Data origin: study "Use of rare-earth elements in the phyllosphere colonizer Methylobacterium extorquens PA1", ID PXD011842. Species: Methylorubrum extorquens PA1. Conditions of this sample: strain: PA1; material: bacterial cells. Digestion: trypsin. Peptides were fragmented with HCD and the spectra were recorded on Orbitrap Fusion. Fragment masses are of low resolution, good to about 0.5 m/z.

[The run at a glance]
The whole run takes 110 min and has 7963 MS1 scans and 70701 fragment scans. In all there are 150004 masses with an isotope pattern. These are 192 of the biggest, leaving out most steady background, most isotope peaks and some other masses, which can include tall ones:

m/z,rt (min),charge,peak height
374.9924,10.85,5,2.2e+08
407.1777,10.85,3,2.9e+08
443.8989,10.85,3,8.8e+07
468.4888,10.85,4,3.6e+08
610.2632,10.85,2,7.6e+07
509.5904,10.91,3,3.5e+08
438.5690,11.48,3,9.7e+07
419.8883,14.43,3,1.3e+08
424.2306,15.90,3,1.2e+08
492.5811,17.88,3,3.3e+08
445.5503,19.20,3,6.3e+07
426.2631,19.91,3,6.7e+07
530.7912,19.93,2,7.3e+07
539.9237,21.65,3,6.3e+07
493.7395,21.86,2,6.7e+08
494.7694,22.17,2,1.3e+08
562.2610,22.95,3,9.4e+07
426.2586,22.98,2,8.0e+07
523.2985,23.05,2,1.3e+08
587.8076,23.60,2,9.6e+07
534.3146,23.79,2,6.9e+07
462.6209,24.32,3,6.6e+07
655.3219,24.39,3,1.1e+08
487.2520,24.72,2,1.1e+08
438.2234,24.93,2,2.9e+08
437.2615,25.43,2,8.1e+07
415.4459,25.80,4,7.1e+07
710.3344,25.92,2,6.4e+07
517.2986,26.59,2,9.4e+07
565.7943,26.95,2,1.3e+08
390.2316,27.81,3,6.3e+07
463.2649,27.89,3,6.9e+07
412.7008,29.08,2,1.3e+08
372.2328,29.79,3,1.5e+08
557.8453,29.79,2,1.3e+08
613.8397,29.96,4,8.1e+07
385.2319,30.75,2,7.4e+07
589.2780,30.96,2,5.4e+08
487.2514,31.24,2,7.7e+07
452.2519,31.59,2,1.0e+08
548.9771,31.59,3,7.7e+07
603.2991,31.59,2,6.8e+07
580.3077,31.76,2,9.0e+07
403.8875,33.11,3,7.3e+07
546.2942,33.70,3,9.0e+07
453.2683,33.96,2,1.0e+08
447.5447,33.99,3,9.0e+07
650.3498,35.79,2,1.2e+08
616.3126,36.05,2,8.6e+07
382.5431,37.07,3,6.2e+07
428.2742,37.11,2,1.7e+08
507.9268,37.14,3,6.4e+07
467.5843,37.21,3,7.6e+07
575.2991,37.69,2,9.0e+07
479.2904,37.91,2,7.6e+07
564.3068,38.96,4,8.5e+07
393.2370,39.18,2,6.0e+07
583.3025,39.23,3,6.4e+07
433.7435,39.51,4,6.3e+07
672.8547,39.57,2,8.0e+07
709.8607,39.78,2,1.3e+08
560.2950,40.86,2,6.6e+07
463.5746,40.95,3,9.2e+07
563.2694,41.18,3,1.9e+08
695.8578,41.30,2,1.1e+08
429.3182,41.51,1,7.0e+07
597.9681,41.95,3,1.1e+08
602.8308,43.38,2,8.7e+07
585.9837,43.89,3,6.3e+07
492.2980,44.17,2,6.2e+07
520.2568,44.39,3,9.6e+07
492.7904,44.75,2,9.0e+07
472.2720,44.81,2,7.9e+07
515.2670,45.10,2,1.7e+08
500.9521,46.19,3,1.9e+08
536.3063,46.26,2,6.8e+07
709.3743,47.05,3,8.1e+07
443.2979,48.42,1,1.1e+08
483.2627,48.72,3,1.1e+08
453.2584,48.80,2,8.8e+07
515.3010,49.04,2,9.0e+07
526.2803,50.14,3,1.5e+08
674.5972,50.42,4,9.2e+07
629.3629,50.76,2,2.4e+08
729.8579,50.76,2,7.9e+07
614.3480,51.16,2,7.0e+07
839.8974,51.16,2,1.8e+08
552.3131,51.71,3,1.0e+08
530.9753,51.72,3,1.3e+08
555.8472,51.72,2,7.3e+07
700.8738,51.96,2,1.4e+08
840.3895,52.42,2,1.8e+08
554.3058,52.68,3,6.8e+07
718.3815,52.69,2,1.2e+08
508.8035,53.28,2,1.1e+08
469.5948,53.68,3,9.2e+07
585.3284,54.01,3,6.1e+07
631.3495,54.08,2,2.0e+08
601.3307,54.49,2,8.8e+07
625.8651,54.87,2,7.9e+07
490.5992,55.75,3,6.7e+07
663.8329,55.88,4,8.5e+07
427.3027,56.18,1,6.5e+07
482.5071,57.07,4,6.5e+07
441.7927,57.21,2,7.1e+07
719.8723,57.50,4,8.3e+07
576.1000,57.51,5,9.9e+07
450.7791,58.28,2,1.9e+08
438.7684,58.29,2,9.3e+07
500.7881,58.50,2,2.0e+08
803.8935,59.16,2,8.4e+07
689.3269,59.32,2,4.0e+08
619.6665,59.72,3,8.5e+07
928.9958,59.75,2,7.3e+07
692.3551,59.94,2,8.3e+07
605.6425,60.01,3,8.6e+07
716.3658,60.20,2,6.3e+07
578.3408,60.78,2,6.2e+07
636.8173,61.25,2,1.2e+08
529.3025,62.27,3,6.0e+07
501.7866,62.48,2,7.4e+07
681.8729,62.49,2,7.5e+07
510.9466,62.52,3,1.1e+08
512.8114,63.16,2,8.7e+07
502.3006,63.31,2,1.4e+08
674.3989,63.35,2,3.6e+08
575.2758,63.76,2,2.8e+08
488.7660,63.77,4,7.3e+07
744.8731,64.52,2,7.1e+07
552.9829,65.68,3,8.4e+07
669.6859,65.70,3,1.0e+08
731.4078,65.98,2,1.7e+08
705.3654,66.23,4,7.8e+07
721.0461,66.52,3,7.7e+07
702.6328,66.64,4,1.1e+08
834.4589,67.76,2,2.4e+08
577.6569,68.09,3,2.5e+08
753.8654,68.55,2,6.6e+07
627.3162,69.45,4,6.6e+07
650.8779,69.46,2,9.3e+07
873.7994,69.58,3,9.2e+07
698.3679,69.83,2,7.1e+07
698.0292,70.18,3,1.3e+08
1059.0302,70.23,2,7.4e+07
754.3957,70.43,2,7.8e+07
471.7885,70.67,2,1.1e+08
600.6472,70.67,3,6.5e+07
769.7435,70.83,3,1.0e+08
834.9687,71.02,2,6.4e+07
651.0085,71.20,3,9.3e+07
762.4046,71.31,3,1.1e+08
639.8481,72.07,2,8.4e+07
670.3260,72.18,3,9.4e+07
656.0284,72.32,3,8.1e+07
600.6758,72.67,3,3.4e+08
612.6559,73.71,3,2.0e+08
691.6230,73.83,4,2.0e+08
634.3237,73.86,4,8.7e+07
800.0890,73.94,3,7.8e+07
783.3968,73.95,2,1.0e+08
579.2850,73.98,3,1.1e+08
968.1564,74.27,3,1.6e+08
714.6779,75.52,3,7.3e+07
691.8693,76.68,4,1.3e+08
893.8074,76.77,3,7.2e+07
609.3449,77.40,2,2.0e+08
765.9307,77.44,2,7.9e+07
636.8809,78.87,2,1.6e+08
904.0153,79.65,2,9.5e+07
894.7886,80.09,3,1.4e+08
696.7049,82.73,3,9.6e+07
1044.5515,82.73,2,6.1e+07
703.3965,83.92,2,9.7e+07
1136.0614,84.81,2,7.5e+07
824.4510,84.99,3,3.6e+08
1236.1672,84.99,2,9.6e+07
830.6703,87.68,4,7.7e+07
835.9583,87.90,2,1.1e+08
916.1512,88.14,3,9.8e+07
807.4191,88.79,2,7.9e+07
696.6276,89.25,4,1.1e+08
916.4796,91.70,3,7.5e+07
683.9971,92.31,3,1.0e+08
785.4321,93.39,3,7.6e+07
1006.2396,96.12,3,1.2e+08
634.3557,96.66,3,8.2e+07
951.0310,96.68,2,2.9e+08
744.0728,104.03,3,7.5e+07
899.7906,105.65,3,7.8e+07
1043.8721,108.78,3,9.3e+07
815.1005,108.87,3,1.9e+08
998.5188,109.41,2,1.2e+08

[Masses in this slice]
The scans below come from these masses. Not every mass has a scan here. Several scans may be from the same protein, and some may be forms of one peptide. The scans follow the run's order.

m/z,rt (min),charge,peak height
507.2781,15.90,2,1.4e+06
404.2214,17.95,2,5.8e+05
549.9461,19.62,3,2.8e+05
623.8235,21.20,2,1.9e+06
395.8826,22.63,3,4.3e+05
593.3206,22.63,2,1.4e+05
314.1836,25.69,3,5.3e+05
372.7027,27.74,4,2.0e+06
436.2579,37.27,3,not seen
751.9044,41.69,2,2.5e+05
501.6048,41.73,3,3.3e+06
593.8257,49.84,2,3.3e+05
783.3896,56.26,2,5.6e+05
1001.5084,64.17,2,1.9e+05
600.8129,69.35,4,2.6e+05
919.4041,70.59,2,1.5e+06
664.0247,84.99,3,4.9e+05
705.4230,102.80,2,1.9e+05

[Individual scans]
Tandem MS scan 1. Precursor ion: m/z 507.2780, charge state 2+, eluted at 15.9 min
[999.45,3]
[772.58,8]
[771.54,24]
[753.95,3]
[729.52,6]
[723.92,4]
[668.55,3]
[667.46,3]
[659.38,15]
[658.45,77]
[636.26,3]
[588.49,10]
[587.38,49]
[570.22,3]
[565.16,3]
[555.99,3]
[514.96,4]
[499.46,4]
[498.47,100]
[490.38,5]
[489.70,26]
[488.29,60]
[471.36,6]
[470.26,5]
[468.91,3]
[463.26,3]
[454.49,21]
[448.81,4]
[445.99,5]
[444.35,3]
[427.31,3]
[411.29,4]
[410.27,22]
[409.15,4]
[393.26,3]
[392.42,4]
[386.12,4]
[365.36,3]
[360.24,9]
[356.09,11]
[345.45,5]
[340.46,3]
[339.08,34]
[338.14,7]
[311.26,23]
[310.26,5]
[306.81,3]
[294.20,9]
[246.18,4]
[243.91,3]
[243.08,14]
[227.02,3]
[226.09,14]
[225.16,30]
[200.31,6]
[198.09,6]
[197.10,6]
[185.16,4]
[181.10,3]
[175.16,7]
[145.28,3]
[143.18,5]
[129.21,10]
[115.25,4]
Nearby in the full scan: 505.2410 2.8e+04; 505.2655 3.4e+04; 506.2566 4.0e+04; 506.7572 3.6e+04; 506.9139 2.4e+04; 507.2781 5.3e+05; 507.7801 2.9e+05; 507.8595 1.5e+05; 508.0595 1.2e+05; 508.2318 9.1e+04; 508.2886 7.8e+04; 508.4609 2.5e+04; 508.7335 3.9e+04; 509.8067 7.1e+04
Fragment assignments:
175.16: y1 +R
246.18: y2 +A
360.24: y3 +N
488.29: y4 +Q
587.38: y5 +V
294.20: y5 2+
658.45: y6 +A
771.54: y7 +I
243.08: b2 +QN
356.09: b3 +I
427.31: b4 +A
470.26: y4-H2O
471.36: y4-NH3
225.16: b2-H2O
338.14: b3-H2O
339.08: b3-NH3
410.27: b4-NH3
498.47: p-H2O 2+
411.29: b4-NH3 13C
588.49: y5 13C
659.38: y6 13C
772.58: y7 13C
Possible peptides:
1. QNIAVQNAR - 99%

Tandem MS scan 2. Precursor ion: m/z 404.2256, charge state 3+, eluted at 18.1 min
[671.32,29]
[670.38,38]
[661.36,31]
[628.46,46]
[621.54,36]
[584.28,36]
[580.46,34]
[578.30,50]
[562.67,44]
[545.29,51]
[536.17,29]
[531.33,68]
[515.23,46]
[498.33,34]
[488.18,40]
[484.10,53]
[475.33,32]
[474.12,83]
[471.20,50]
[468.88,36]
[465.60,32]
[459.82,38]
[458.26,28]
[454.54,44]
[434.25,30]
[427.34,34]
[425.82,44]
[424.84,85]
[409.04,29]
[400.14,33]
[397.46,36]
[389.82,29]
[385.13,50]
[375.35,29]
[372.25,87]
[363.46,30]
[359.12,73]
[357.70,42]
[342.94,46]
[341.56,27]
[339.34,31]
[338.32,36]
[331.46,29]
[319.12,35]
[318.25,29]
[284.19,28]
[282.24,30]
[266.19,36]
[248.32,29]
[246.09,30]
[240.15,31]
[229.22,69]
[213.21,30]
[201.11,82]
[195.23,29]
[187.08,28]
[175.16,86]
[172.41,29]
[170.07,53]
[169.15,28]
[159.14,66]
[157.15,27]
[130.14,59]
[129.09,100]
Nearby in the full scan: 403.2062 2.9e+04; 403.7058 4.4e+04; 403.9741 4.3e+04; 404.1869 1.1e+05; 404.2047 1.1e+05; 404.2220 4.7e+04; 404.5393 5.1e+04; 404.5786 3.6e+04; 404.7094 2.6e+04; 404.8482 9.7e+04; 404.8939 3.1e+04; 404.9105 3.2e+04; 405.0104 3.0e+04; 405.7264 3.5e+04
Fragment assignments: none
Possible peptides: no peptide assigned

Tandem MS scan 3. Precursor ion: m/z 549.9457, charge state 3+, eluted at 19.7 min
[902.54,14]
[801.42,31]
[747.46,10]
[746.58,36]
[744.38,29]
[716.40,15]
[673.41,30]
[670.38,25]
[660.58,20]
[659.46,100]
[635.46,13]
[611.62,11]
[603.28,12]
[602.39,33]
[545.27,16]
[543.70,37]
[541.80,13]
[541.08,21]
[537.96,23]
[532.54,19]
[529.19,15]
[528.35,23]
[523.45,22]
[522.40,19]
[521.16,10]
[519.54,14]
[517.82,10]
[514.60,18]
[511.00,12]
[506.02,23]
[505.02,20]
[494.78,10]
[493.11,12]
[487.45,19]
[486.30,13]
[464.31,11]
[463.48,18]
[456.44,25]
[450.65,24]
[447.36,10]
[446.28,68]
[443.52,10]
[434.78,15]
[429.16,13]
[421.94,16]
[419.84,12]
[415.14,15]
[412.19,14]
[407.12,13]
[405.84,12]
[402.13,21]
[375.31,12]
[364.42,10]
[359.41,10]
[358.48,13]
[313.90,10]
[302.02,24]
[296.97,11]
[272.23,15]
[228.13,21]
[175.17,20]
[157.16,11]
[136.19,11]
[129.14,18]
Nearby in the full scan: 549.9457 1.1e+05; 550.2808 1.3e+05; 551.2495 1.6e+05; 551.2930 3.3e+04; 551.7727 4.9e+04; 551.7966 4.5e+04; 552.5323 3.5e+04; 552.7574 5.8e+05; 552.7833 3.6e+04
Fragment assignments:
175.17: y1 +R
375.31: y3 +TV
446.28: y4 +A
545.27: y5 +V
602.39: y6 +G
659.46: y7 +G
746.58: y8 +S
673.41: b6
744.38: b7 +A
801.42: b8 +G
902.54: b9 +T
157.16: y1-H2O
528.35: y5-NH3
228.13: b2-H2O
716.40: a7
447.36: y4 13C
603.28: y6 13C
660.58: y7 13C
747.46: y8 13C
Possible peptides:
1. MNREAAAGTSGGVATVR - 99%

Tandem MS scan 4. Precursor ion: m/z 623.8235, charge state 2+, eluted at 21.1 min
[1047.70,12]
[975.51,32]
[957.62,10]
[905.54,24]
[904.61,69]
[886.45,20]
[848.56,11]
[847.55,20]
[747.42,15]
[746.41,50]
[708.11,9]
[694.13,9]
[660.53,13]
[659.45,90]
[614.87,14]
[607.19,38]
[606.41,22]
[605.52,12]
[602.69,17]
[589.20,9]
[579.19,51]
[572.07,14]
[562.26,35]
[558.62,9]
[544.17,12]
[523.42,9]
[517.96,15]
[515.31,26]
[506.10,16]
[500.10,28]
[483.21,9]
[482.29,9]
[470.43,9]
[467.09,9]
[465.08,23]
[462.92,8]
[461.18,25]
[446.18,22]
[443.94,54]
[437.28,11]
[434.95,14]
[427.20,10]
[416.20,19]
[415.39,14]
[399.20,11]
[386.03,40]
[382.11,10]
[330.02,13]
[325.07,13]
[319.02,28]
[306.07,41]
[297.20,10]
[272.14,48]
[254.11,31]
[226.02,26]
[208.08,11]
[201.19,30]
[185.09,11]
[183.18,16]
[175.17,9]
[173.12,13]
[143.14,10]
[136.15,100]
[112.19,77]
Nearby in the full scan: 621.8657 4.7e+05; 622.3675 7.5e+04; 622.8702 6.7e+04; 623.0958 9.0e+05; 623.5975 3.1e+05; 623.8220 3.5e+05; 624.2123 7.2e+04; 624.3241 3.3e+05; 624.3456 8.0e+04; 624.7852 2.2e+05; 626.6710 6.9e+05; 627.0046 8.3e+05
Relative to scan 3, this peptide measures about 401.18 Da lighter. Recurring here: scan 3's y1, y4, y7 and y8. Shifted by that mass: that scan's b6 to 272.14 (b3 here).
Fragment assignments:
175.17: y1 +R
446.18: y4 +ATV
659.45: y7 +GGV
746.41: y8 +S
847.55: y9 +T
904.61: y10 +G
975.51: y11 +A
201.19: b2 +EA
272.14: b3 +A
183.18: b2-H2O
254.11: b3-H2O
483.21: b6-H2O
173.12: a2
614.87: p-H2O 2+
660.53: y7 13C
747.42: y8 13C
848.56: y9 13C
905.54: y10 13C
Possible peptides:
1. EAAAGTSGGVATVR - 99%

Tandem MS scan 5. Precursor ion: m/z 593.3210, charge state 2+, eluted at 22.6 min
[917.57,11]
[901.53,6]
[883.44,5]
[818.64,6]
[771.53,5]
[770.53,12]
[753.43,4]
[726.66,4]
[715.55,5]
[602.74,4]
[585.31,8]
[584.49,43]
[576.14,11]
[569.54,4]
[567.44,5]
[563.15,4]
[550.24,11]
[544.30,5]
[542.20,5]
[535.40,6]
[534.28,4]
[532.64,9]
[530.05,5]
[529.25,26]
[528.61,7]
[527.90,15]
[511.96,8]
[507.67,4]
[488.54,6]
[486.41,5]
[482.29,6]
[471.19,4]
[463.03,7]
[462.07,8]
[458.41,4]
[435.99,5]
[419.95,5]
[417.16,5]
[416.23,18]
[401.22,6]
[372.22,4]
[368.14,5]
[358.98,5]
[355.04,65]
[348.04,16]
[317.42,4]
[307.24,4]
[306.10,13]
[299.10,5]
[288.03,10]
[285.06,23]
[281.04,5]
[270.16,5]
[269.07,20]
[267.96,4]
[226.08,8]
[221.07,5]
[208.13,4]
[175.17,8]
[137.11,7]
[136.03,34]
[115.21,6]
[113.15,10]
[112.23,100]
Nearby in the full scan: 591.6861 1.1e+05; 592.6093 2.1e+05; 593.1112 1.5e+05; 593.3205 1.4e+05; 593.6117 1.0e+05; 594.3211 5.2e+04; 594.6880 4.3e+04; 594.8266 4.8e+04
Fragment assignments:
175.17: y1 +R
416.23: y3 +IQ
715.55: y6 +IAD
901.53: y8 +AD
529.25: y9 2+ +R
285.06: b2 +QR
471.19: b4 +AD
770.53: b7 +IAD
567.44: b5-NH3
753.43: b7-NH3
584.49: p-H2O 2+
417.16: y3 13C
771.53: b7 13C
Possible peptides:
1. QRADIADIQR - 99%

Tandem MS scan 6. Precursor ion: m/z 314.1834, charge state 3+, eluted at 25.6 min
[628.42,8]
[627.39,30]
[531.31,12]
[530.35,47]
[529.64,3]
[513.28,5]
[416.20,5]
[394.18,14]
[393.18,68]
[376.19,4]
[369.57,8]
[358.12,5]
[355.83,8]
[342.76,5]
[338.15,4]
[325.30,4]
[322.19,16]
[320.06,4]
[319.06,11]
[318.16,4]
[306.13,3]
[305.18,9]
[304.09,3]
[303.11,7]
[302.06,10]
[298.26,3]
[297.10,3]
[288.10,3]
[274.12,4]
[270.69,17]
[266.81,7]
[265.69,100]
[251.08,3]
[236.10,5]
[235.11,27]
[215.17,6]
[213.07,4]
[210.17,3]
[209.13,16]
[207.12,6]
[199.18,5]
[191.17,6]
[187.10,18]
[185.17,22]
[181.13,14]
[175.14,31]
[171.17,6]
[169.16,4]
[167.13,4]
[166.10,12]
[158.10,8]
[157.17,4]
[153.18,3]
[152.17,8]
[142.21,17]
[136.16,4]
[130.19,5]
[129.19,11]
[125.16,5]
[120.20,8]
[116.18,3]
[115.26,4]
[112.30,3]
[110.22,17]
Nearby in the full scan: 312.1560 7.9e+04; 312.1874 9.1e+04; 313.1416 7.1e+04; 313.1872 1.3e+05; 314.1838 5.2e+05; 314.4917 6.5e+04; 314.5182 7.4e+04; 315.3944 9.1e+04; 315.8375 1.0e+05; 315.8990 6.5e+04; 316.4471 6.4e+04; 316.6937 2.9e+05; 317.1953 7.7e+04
Fragment assignments:
175.14: y1 +R
322.19: y2 +F
393.18: y3 +A
530.35: y4 +H
265.69: y4 2+
627.39: y5 +P
157.17: y1-H2O
305.18: y2-NH3
376.19: y3-NH3
355.83: y6-H2O 2+
185.17: a2
110.22: immonium H
120.20: immonium F
394.18: y3 13C
531.31: y4 13C
628.42: y5 13C
Possible peptides:
1. VLTPHAFR - 95%

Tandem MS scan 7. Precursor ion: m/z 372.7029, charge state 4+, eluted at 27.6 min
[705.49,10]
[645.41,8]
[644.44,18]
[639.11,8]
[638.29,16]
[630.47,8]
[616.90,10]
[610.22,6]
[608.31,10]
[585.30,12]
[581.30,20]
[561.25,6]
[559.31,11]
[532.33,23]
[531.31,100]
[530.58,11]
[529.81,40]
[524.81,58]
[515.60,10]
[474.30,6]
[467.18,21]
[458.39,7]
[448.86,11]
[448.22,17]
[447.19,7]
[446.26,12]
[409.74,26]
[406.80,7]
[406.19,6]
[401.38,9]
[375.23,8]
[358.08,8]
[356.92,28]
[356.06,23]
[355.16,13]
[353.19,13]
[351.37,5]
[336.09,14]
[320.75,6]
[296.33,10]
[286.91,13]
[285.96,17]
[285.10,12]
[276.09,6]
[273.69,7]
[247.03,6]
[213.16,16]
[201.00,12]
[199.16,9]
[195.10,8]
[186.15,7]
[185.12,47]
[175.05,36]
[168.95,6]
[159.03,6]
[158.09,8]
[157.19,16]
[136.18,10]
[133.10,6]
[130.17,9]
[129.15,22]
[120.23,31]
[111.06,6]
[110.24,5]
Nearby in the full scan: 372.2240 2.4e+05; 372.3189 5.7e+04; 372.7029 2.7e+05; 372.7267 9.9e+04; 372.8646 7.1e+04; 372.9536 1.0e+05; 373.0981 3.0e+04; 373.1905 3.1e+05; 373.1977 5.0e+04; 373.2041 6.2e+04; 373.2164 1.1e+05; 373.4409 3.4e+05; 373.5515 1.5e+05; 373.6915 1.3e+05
Fragment assignments: none
Possible peptides: no reliable match

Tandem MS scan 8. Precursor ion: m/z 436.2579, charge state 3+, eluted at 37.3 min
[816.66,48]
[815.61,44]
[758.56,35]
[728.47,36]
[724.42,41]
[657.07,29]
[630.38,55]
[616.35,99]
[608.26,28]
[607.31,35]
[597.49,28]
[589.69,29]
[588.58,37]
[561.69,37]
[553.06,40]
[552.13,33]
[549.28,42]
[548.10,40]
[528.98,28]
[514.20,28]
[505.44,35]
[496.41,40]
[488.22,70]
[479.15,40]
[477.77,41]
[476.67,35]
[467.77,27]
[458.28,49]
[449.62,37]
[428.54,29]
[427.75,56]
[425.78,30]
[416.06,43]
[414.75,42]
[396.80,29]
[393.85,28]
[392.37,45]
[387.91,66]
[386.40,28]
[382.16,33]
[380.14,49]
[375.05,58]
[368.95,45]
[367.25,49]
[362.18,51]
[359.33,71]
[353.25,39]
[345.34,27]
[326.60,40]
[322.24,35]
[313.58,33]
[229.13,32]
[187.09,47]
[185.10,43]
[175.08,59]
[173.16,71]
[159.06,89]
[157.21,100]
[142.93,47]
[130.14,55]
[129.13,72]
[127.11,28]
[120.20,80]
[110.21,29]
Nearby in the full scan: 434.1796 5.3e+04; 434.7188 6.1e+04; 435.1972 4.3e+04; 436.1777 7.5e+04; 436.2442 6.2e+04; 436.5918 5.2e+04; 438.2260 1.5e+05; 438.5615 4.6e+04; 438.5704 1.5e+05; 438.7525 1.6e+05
Fragment assignments:
175.08: y1 +R
359.33: y3 +LA
458.28: y4 +V
728.47: y8
476.67: y10 2+ +HS
505.44: y11 2+ +G
597.49: y13 2+ +AI
185.10: b2 +LA
467.77: y10-H2O 2+
345.34: b8-H2O 2+
110.21: immonium H
Possible peptides:
1. LAIGHSAGAAVLAR - 99%

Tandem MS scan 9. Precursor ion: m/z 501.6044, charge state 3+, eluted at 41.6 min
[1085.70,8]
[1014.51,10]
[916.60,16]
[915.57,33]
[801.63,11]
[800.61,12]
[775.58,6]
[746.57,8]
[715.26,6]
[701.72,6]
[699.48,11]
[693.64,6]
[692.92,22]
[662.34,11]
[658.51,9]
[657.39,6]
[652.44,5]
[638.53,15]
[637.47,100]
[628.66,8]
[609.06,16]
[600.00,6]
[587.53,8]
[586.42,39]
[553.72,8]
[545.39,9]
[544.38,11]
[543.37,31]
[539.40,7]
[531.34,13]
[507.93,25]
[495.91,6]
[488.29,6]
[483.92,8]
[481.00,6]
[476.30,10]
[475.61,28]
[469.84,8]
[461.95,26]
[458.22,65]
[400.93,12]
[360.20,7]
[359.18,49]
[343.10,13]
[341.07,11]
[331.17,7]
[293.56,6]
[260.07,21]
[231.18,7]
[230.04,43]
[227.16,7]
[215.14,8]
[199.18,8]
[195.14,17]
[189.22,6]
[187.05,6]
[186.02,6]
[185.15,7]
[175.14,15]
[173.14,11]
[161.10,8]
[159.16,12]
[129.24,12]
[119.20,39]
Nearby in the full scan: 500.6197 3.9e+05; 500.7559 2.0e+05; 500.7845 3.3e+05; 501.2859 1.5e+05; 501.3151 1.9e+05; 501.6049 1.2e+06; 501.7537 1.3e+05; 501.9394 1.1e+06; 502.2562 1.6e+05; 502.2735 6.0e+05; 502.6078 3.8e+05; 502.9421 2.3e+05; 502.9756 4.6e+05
Fragment assignments:
175.14: y1 +R
359.18: y3 +PS
586.42: y5 +KV
699.48: y6 +I
800.61: y7 +T
400.93: y7 2+
915.57: y8 +D
1014.51: y9 +V
507.93: y9 2+
1085.70: y10 +A
543.37: y10 2+
609.06: y11 2+ +M
637.47: y12 2+ +G
230.04: b2 +TQ
600.00: y11-H2O 2+
343.10: b7-H2O 2+
458.22: y4 or y8 2+
360.20: y3 13C
587.53: y5 13C
916.60: y8 13C
Possible peptides:
1. TQGMAVDTIKVPSR - 99%

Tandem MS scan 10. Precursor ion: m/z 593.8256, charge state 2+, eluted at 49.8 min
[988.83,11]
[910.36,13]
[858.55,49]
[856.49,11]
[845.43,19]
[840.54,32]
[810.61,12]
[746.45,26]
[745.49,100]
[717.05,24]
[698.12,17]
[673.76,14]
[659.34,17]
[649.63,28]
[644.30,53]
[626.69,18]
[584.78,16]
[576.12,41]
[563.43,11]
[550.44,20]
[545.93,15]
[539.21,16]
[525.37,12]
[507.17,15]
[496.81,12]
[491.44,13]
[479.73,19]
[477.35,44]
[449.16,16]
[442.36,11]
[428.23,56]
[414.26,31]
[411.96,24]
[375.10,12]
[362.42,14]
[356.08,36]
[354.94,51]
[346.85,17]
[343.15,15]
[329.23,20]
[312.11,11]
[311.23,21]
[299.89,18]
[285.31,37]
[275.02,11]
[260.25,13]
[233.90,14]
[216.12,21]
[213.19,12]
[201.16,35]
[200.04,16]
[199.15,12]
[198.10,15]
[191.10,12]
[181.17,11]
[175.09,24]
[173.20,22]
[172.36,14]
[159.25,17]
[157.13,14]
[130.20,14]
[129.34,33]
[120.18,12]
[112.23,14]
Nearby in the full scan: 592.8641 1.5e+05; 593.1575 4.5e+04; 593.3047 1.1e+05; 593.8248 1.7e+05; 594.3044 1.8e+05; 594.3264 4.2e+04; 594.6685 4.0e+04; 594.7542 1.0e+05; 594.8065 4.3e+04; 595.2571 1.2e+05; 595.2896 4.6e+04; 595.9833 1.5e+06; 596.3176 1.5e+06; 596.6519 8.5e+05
Fragment assignments:
175.09: y1 +R
428.23: y4 +PVG
644.30: y6 +TD
745.49: y7 +T
858.55: y8 +L
129.34: b2 +GA
216.12: b3 +S
329.23: b4 +L
442.36: b5 +L
856.49: b9
157.13: y1-H2O
198.10: b3-H2O
311.23: b4-H2O
414.26: a5
525.37: b6-H2O or y5-H2O
584.78: p-H2O 2+
746.45: y7 13C
Possible peptides:
1. GASLLTTDPVGR - 99%

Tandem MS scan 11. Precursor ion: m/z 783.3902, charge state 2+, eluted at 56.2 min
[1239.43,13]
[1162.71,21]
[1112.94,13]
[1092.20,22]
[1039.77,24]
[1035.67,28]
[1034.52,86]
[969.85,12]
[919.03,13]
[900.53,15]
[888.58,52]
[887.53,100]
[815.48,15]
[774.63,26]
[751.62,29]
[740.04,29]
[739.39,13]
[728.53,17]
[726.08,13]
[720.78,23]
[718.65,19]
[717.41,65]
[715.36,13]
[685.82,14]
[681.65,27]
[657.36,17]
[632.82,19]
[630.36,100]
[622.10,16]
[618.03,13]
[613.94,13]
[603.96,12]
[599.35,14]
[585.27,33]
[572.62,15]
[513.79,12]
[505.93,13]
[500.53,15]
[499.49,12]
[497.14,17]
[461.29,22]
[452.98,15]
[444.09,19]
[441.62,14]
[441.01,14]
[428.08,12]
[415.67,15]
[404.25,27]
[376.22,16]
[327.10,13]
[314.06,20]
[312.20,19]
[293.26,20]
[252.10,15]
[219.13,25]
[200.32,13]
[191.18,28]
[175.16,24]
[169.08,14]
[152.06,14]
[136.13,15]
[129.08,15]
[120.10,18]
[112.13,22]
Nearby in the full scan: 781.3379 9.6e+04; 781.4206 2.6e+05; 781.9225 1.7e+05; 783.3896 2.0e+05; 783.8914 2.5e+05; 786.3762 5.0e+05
Fragment assignments:
175.16: y1 +R
630.36: y5
717.41: y6 +S
887.53: y8 +GL
1034.52: y9 +F
1162.71: y10 +Q
219.13: b2 +AF
191.18: a2
376.22: a4
404.25: b4 or y3
774.63: p-H2O 2+
120.10: immonium F
888.58: y8 13C
1035.67: y9 13C
Possible peptides:
1. AFGQQFGLSPEQTR - 99%

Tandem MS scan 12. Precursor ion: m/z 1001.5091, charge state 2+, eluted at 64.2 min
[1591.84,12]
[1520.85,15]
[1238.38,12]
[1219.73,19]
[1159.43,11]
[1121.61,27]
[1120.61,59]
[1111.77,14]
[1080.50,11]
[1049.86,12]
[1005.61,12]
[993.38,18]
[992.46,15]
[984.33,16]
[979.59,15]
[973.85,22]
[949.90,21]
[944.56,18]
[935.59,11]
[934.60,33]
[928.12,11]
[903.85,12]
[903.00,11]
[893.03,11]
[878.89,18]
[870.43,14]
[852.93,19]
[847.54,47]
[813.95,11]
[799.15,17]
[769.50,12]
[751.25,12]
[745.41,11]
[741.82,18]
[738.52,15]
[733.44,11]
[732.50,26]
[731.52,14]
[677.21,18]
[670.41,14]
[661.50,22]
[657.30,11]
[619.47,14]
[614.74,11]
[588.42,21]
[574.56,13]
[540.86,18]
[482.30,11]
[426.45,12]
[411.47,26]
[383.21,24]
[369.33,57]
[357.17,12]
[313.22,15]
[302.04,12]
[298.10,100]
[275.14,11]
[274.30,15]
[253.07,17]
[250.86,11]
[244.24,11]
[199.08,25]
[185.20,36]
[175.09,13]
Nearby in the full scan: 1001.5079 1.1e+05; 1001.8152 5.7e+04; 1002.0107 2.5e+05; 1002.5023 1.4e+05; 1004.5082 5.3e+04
Fragment assignments:
175.09: y1 +R
274.30: y2 +V
574.56: y5 +TQA
661.50: y6 +S
732.50: y7 +A
847.54: y8 +D
934.60: y9 +S
1005.61: y10 +A
1120.61: y11 +D
1219.73: y12 +V
1520.85: y15 +GDE
1591.84: y16 +A
852.93: y17 2+ +I
185.20: b2 +LA
411.47: b4 +LI
482.30: b5 +A
979.59: b10-H2O
992.46: p-H2O 2+
733.44: y7 13C
935.59: y9 13C
1121.61: y11 13C
Possible peptides:
1. LALIAGDEVDASDASTQAVR - 99%

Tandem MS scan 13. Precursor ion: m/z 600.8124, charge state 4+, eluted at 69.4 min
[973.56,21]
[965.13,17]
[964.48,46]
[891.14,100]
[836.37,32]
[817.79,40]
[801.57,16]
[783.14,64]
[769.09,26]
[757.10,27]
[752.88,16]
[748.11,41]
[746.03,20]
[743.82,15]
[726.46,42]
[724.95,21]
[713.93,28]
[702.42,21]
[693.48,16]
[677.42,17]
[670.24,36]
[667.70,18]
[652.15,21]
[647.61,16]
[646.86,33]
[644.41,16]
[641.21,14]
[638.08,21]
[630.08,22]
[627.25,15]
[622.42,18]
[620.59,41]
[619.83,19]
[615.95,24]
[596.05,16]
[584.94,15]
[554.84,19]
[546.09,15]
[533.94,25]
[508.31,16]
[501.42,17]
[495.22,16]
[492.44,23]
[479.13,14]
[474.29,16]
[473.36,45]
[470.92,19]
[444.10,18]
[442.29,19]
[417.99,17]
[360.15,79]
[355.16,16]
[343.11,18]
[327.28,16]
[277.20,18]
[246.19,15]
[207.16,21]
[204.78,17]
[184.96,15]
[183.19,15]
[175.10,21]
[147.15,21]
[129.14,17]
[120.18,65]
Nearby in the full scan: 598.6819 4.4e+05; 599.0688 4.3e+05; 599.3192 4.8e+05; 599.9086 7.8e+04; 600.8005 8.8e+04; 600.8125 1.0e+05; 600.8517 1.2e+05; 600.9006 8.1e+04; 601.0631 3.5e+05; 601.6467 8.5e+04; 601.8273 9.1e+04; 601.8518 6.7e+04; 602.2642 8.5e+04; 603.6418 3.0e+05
Fragment assignments:
175.10: y1 +R
360.15: y3 +GQ
473.36: y4 +I
836.37: y7 +SEF
670.24: b6
726.46: b13 2+
783.14: b14 2+ +L
891.14: b16 2+ +SE
964.48: b17 2+ +F
343.11: y3-NH3
129.14: a1
120.18: immonium F
474.29: y4 13C
Possible peptides:
1. RPDDADQSIRPLSLSEFIGQR - 99%

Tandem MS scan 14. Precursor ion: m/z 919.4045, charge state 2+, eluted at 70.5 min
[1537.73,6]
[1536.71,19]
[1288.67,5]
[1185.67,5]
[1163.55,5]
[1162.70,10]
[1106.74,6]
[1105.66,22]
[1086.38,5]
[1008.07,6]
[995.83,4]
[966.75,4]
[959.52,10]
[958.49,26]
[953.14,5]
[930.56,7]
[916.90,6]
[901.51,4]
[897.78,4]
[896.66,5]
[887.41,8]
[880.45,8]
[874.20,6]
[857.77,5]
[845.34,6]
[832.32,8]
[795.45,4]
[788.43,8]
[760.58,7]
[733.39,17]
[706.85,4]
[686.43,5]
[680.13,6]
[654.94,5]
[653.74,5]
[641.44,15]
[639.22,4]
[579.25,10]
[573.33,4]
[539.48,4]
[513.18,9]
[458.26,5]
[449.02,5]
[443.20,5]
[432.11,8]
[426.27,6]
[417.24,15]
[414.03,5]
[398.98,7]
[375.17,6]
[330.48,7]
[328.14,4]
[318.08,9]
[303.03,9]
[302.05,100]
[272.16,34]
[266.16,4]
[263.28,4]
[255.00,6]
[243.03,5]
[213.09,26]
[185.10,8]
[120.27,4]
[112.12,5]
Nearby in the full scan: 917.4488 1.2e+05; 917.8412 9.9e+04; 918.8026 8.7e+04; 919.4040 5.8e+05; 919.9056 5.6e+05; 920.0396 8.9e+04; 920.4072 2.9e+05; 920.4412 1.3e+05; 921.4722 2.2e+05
Fragment assignments:
302.05: y3 +PDA
417.24: y4 +D
733.39: y8
880.45: y9 +F
272.16: b2 +RD
426.27: b4 +PG
513.18: b5 +S
641.44: b6 +Q
788.43: b7 +F
845.34: b8 +G
958.49: b9 +L
1105.66: b10 +F
1162.70: b11 +G
1536.71: b15
1288.67: b13-H2O
930.56: a9
120.27: immonium F
959.52: b9 13C
1106.74: b10 13C
1163.55: b11 13C
1537.73: b15 13C
Possible peptides:
1. RDPGSQFGLFGGSDDPDA - 99%

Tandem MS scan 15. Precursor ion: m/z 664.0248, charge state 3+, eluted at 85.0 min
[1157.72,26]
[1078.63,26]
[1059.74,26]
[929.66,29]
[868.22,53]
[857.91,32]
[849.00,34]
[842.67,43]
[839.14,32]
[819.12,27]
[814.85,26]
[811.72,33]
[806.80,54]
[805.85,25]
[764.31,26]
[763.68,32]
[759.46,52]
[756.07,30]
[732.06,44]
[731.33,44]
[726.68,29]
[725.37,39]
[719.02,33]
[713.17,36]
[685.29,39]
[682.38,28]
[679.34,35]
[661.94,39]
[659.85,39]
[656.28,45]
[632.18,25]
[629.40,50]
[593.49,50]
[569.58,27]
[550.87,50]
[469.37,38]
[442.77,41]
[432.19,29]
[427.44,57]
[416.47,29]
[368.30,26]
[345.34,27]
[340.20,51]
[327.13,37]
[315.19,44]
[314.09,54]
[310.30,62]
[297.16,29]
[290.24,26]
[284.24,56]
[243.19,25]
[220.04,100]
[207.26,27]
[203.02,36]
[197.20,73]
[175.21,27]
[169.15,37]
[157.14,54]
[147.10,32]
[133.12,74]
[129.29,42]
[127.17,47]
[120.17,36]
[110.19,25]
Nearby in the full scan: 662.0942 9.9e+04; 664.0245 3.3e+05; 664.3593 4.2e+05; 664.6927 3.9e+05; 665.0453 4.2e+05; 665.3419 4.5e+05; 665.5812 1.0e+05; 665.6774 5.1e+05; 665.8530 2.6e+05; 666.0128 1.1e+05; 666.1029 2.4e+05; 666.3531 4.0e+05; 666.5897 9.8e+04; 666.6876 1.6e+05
Fragment assignments: none
Possible peptides: not identified

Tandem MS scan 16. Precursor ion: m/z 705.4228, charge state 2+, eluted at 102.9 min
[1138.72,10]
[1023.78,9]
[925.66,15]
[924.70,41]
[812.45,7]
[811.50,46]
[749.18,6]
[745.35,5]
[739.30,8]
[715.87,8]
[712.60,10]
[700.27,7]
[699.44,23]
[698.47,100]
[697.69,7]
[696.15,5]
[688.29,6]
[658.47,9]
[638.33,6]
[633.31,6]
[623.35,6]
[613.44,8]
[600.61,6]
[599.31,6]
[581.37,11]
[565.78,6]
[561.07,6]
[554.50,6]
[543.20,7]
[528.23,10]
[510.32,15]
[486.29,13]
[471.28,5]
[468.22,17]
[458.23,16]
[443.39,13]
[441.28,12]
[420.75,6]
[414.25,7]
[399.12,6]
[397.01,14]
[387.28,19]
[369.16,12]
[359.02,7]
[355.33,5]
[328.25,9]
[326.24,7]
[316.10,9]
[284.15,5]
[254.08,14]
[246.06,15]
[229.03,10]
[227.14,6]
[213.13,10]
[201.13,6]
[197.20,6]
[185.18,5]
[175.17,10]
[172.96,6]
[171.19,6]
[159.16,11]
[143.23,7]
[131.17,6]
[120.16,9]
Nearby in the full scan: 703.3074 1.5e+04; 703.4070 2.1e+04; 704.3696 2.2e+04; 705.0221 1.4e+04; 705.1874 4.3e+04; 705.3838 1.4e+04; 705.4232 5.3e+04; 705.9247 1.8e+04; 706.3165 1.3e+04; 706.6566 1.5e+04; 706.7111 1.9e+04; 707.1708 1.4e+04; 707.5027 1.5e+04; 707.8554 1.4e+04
Fragment assignments:
175.17: y1 +R
246.06: y2 +A
698.47: y6
811.50: y7 +L
924.70: y8 +L
1023.78: y9 +V
1138.72: y10 +D
159.16: b2 +AS
387.28: b4 +LD
486.29: b5 +V
599.31: b6 +L
712.60: b7 +L
471.28: y4-NH3
254.08: b3-H2O
369.16: b4-H2O
468.22: b5-H2O
581.37: b6-H2O
131.17: a2
458.23: a5
699.44: y6 13C
812.45: y7 13C
925.66: y8 13C
Possible peptides:
1. ASLDVLLPLLEAR - 99%

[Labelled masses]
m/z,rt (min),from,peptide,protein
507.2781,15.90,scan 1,QNIAVQNAR,NADH-quinone oxidoreductase subunit J (A0A1S1P172)
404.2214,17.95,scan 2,unassigned,-
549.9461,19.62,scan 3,MNREAAAGTSGGVATVR,TonB family protein (A0AAX3WMB3)
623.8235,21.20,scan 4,EAAAGTSGGVATVR,TonB family protein (A0AAX3WMB3)
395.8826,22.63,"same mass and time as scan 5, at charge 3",QRADIADIQR,YARHG domain-containing protein (A0AAX3WAU8)
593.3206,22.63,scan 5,QRADIADIQR,YARHG domain-containing protein (A0AAX3WAU8)
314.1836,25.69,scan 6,VLTPHAFR,ruvB
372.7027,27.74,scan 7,unassigned,-
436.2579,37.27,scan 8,LAIGHSAGAAVLAR,"Putative alpha/beta hydrolase, putative magnesium chelatase accessory protein (A0A2N9APW4)"
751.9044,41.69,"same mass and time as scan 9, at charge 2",TQGMAVDTIKVPSR,NADH-quinone oxidoreductase subunit J (A0A1S1P172)
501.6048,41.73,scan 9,TQGMAVDTIKVPSR,NADH-quinone oxidoreductase subunit J (A0A1S1P172)
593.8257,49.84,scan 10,GASLLTTDPVGR,Alpha/beta hydrolase domain-containing protein (A0A1S1P5Z6)
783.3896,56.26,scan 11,AFGQQFGLSPEQTR,DUF937 domain-containing protein (A0AAX3W9V4)
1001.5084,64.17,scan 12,LALIAGDEVDASDASTQAVR,"Decarboxylase, Thiamine pyrophosphate-requiring (A0A2N9ARM2)"
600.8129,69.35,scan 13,RPDDADQSIRPLSLSEFIGQR,ruvB
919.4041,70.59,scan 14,RDPGSQFGLFGGSDDPDA,ruvB
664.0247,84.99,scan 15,unassigned,-
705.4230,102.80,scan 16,ASLDVLLPLLEAR,"Decarboxylase, Thiamine pyrophosphate-requiring (A0A2N9ARM2)"

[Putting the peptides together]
- Scans 1 and 9: 2 peptides of NADH-quinone oxidoreductase subunit J (BK022_22915, A0A1S1P172, Methylorubrum extorquens). These scans cover residues 179-201 of its 206 residues.
- Scans 3 and 4: 2 peptides of TonB family protein (KEC54_09275, A0AAX3WMB3, Methylorubrum extorquens). These scans cover residues 291-307 of its 366 residues.
- Scans 6, 13 and 14: 3 peptides of Holliday junction branch migration complex subunit RuvB (ruvB, B7KVR2, Methylorubrum extorquens). These scans cover residues 19-39, 323-330 and 339-356 of its 356 residues.
- Scans 12 and 16: 2 peptides of Decarboxylase, Thiamine pyrophosphate-requiring (TK0001_3364, A0A2N9ARM2, Methylorubrum extorquens). These scans cover residues 253-272 and 371-383 of its 603 residues.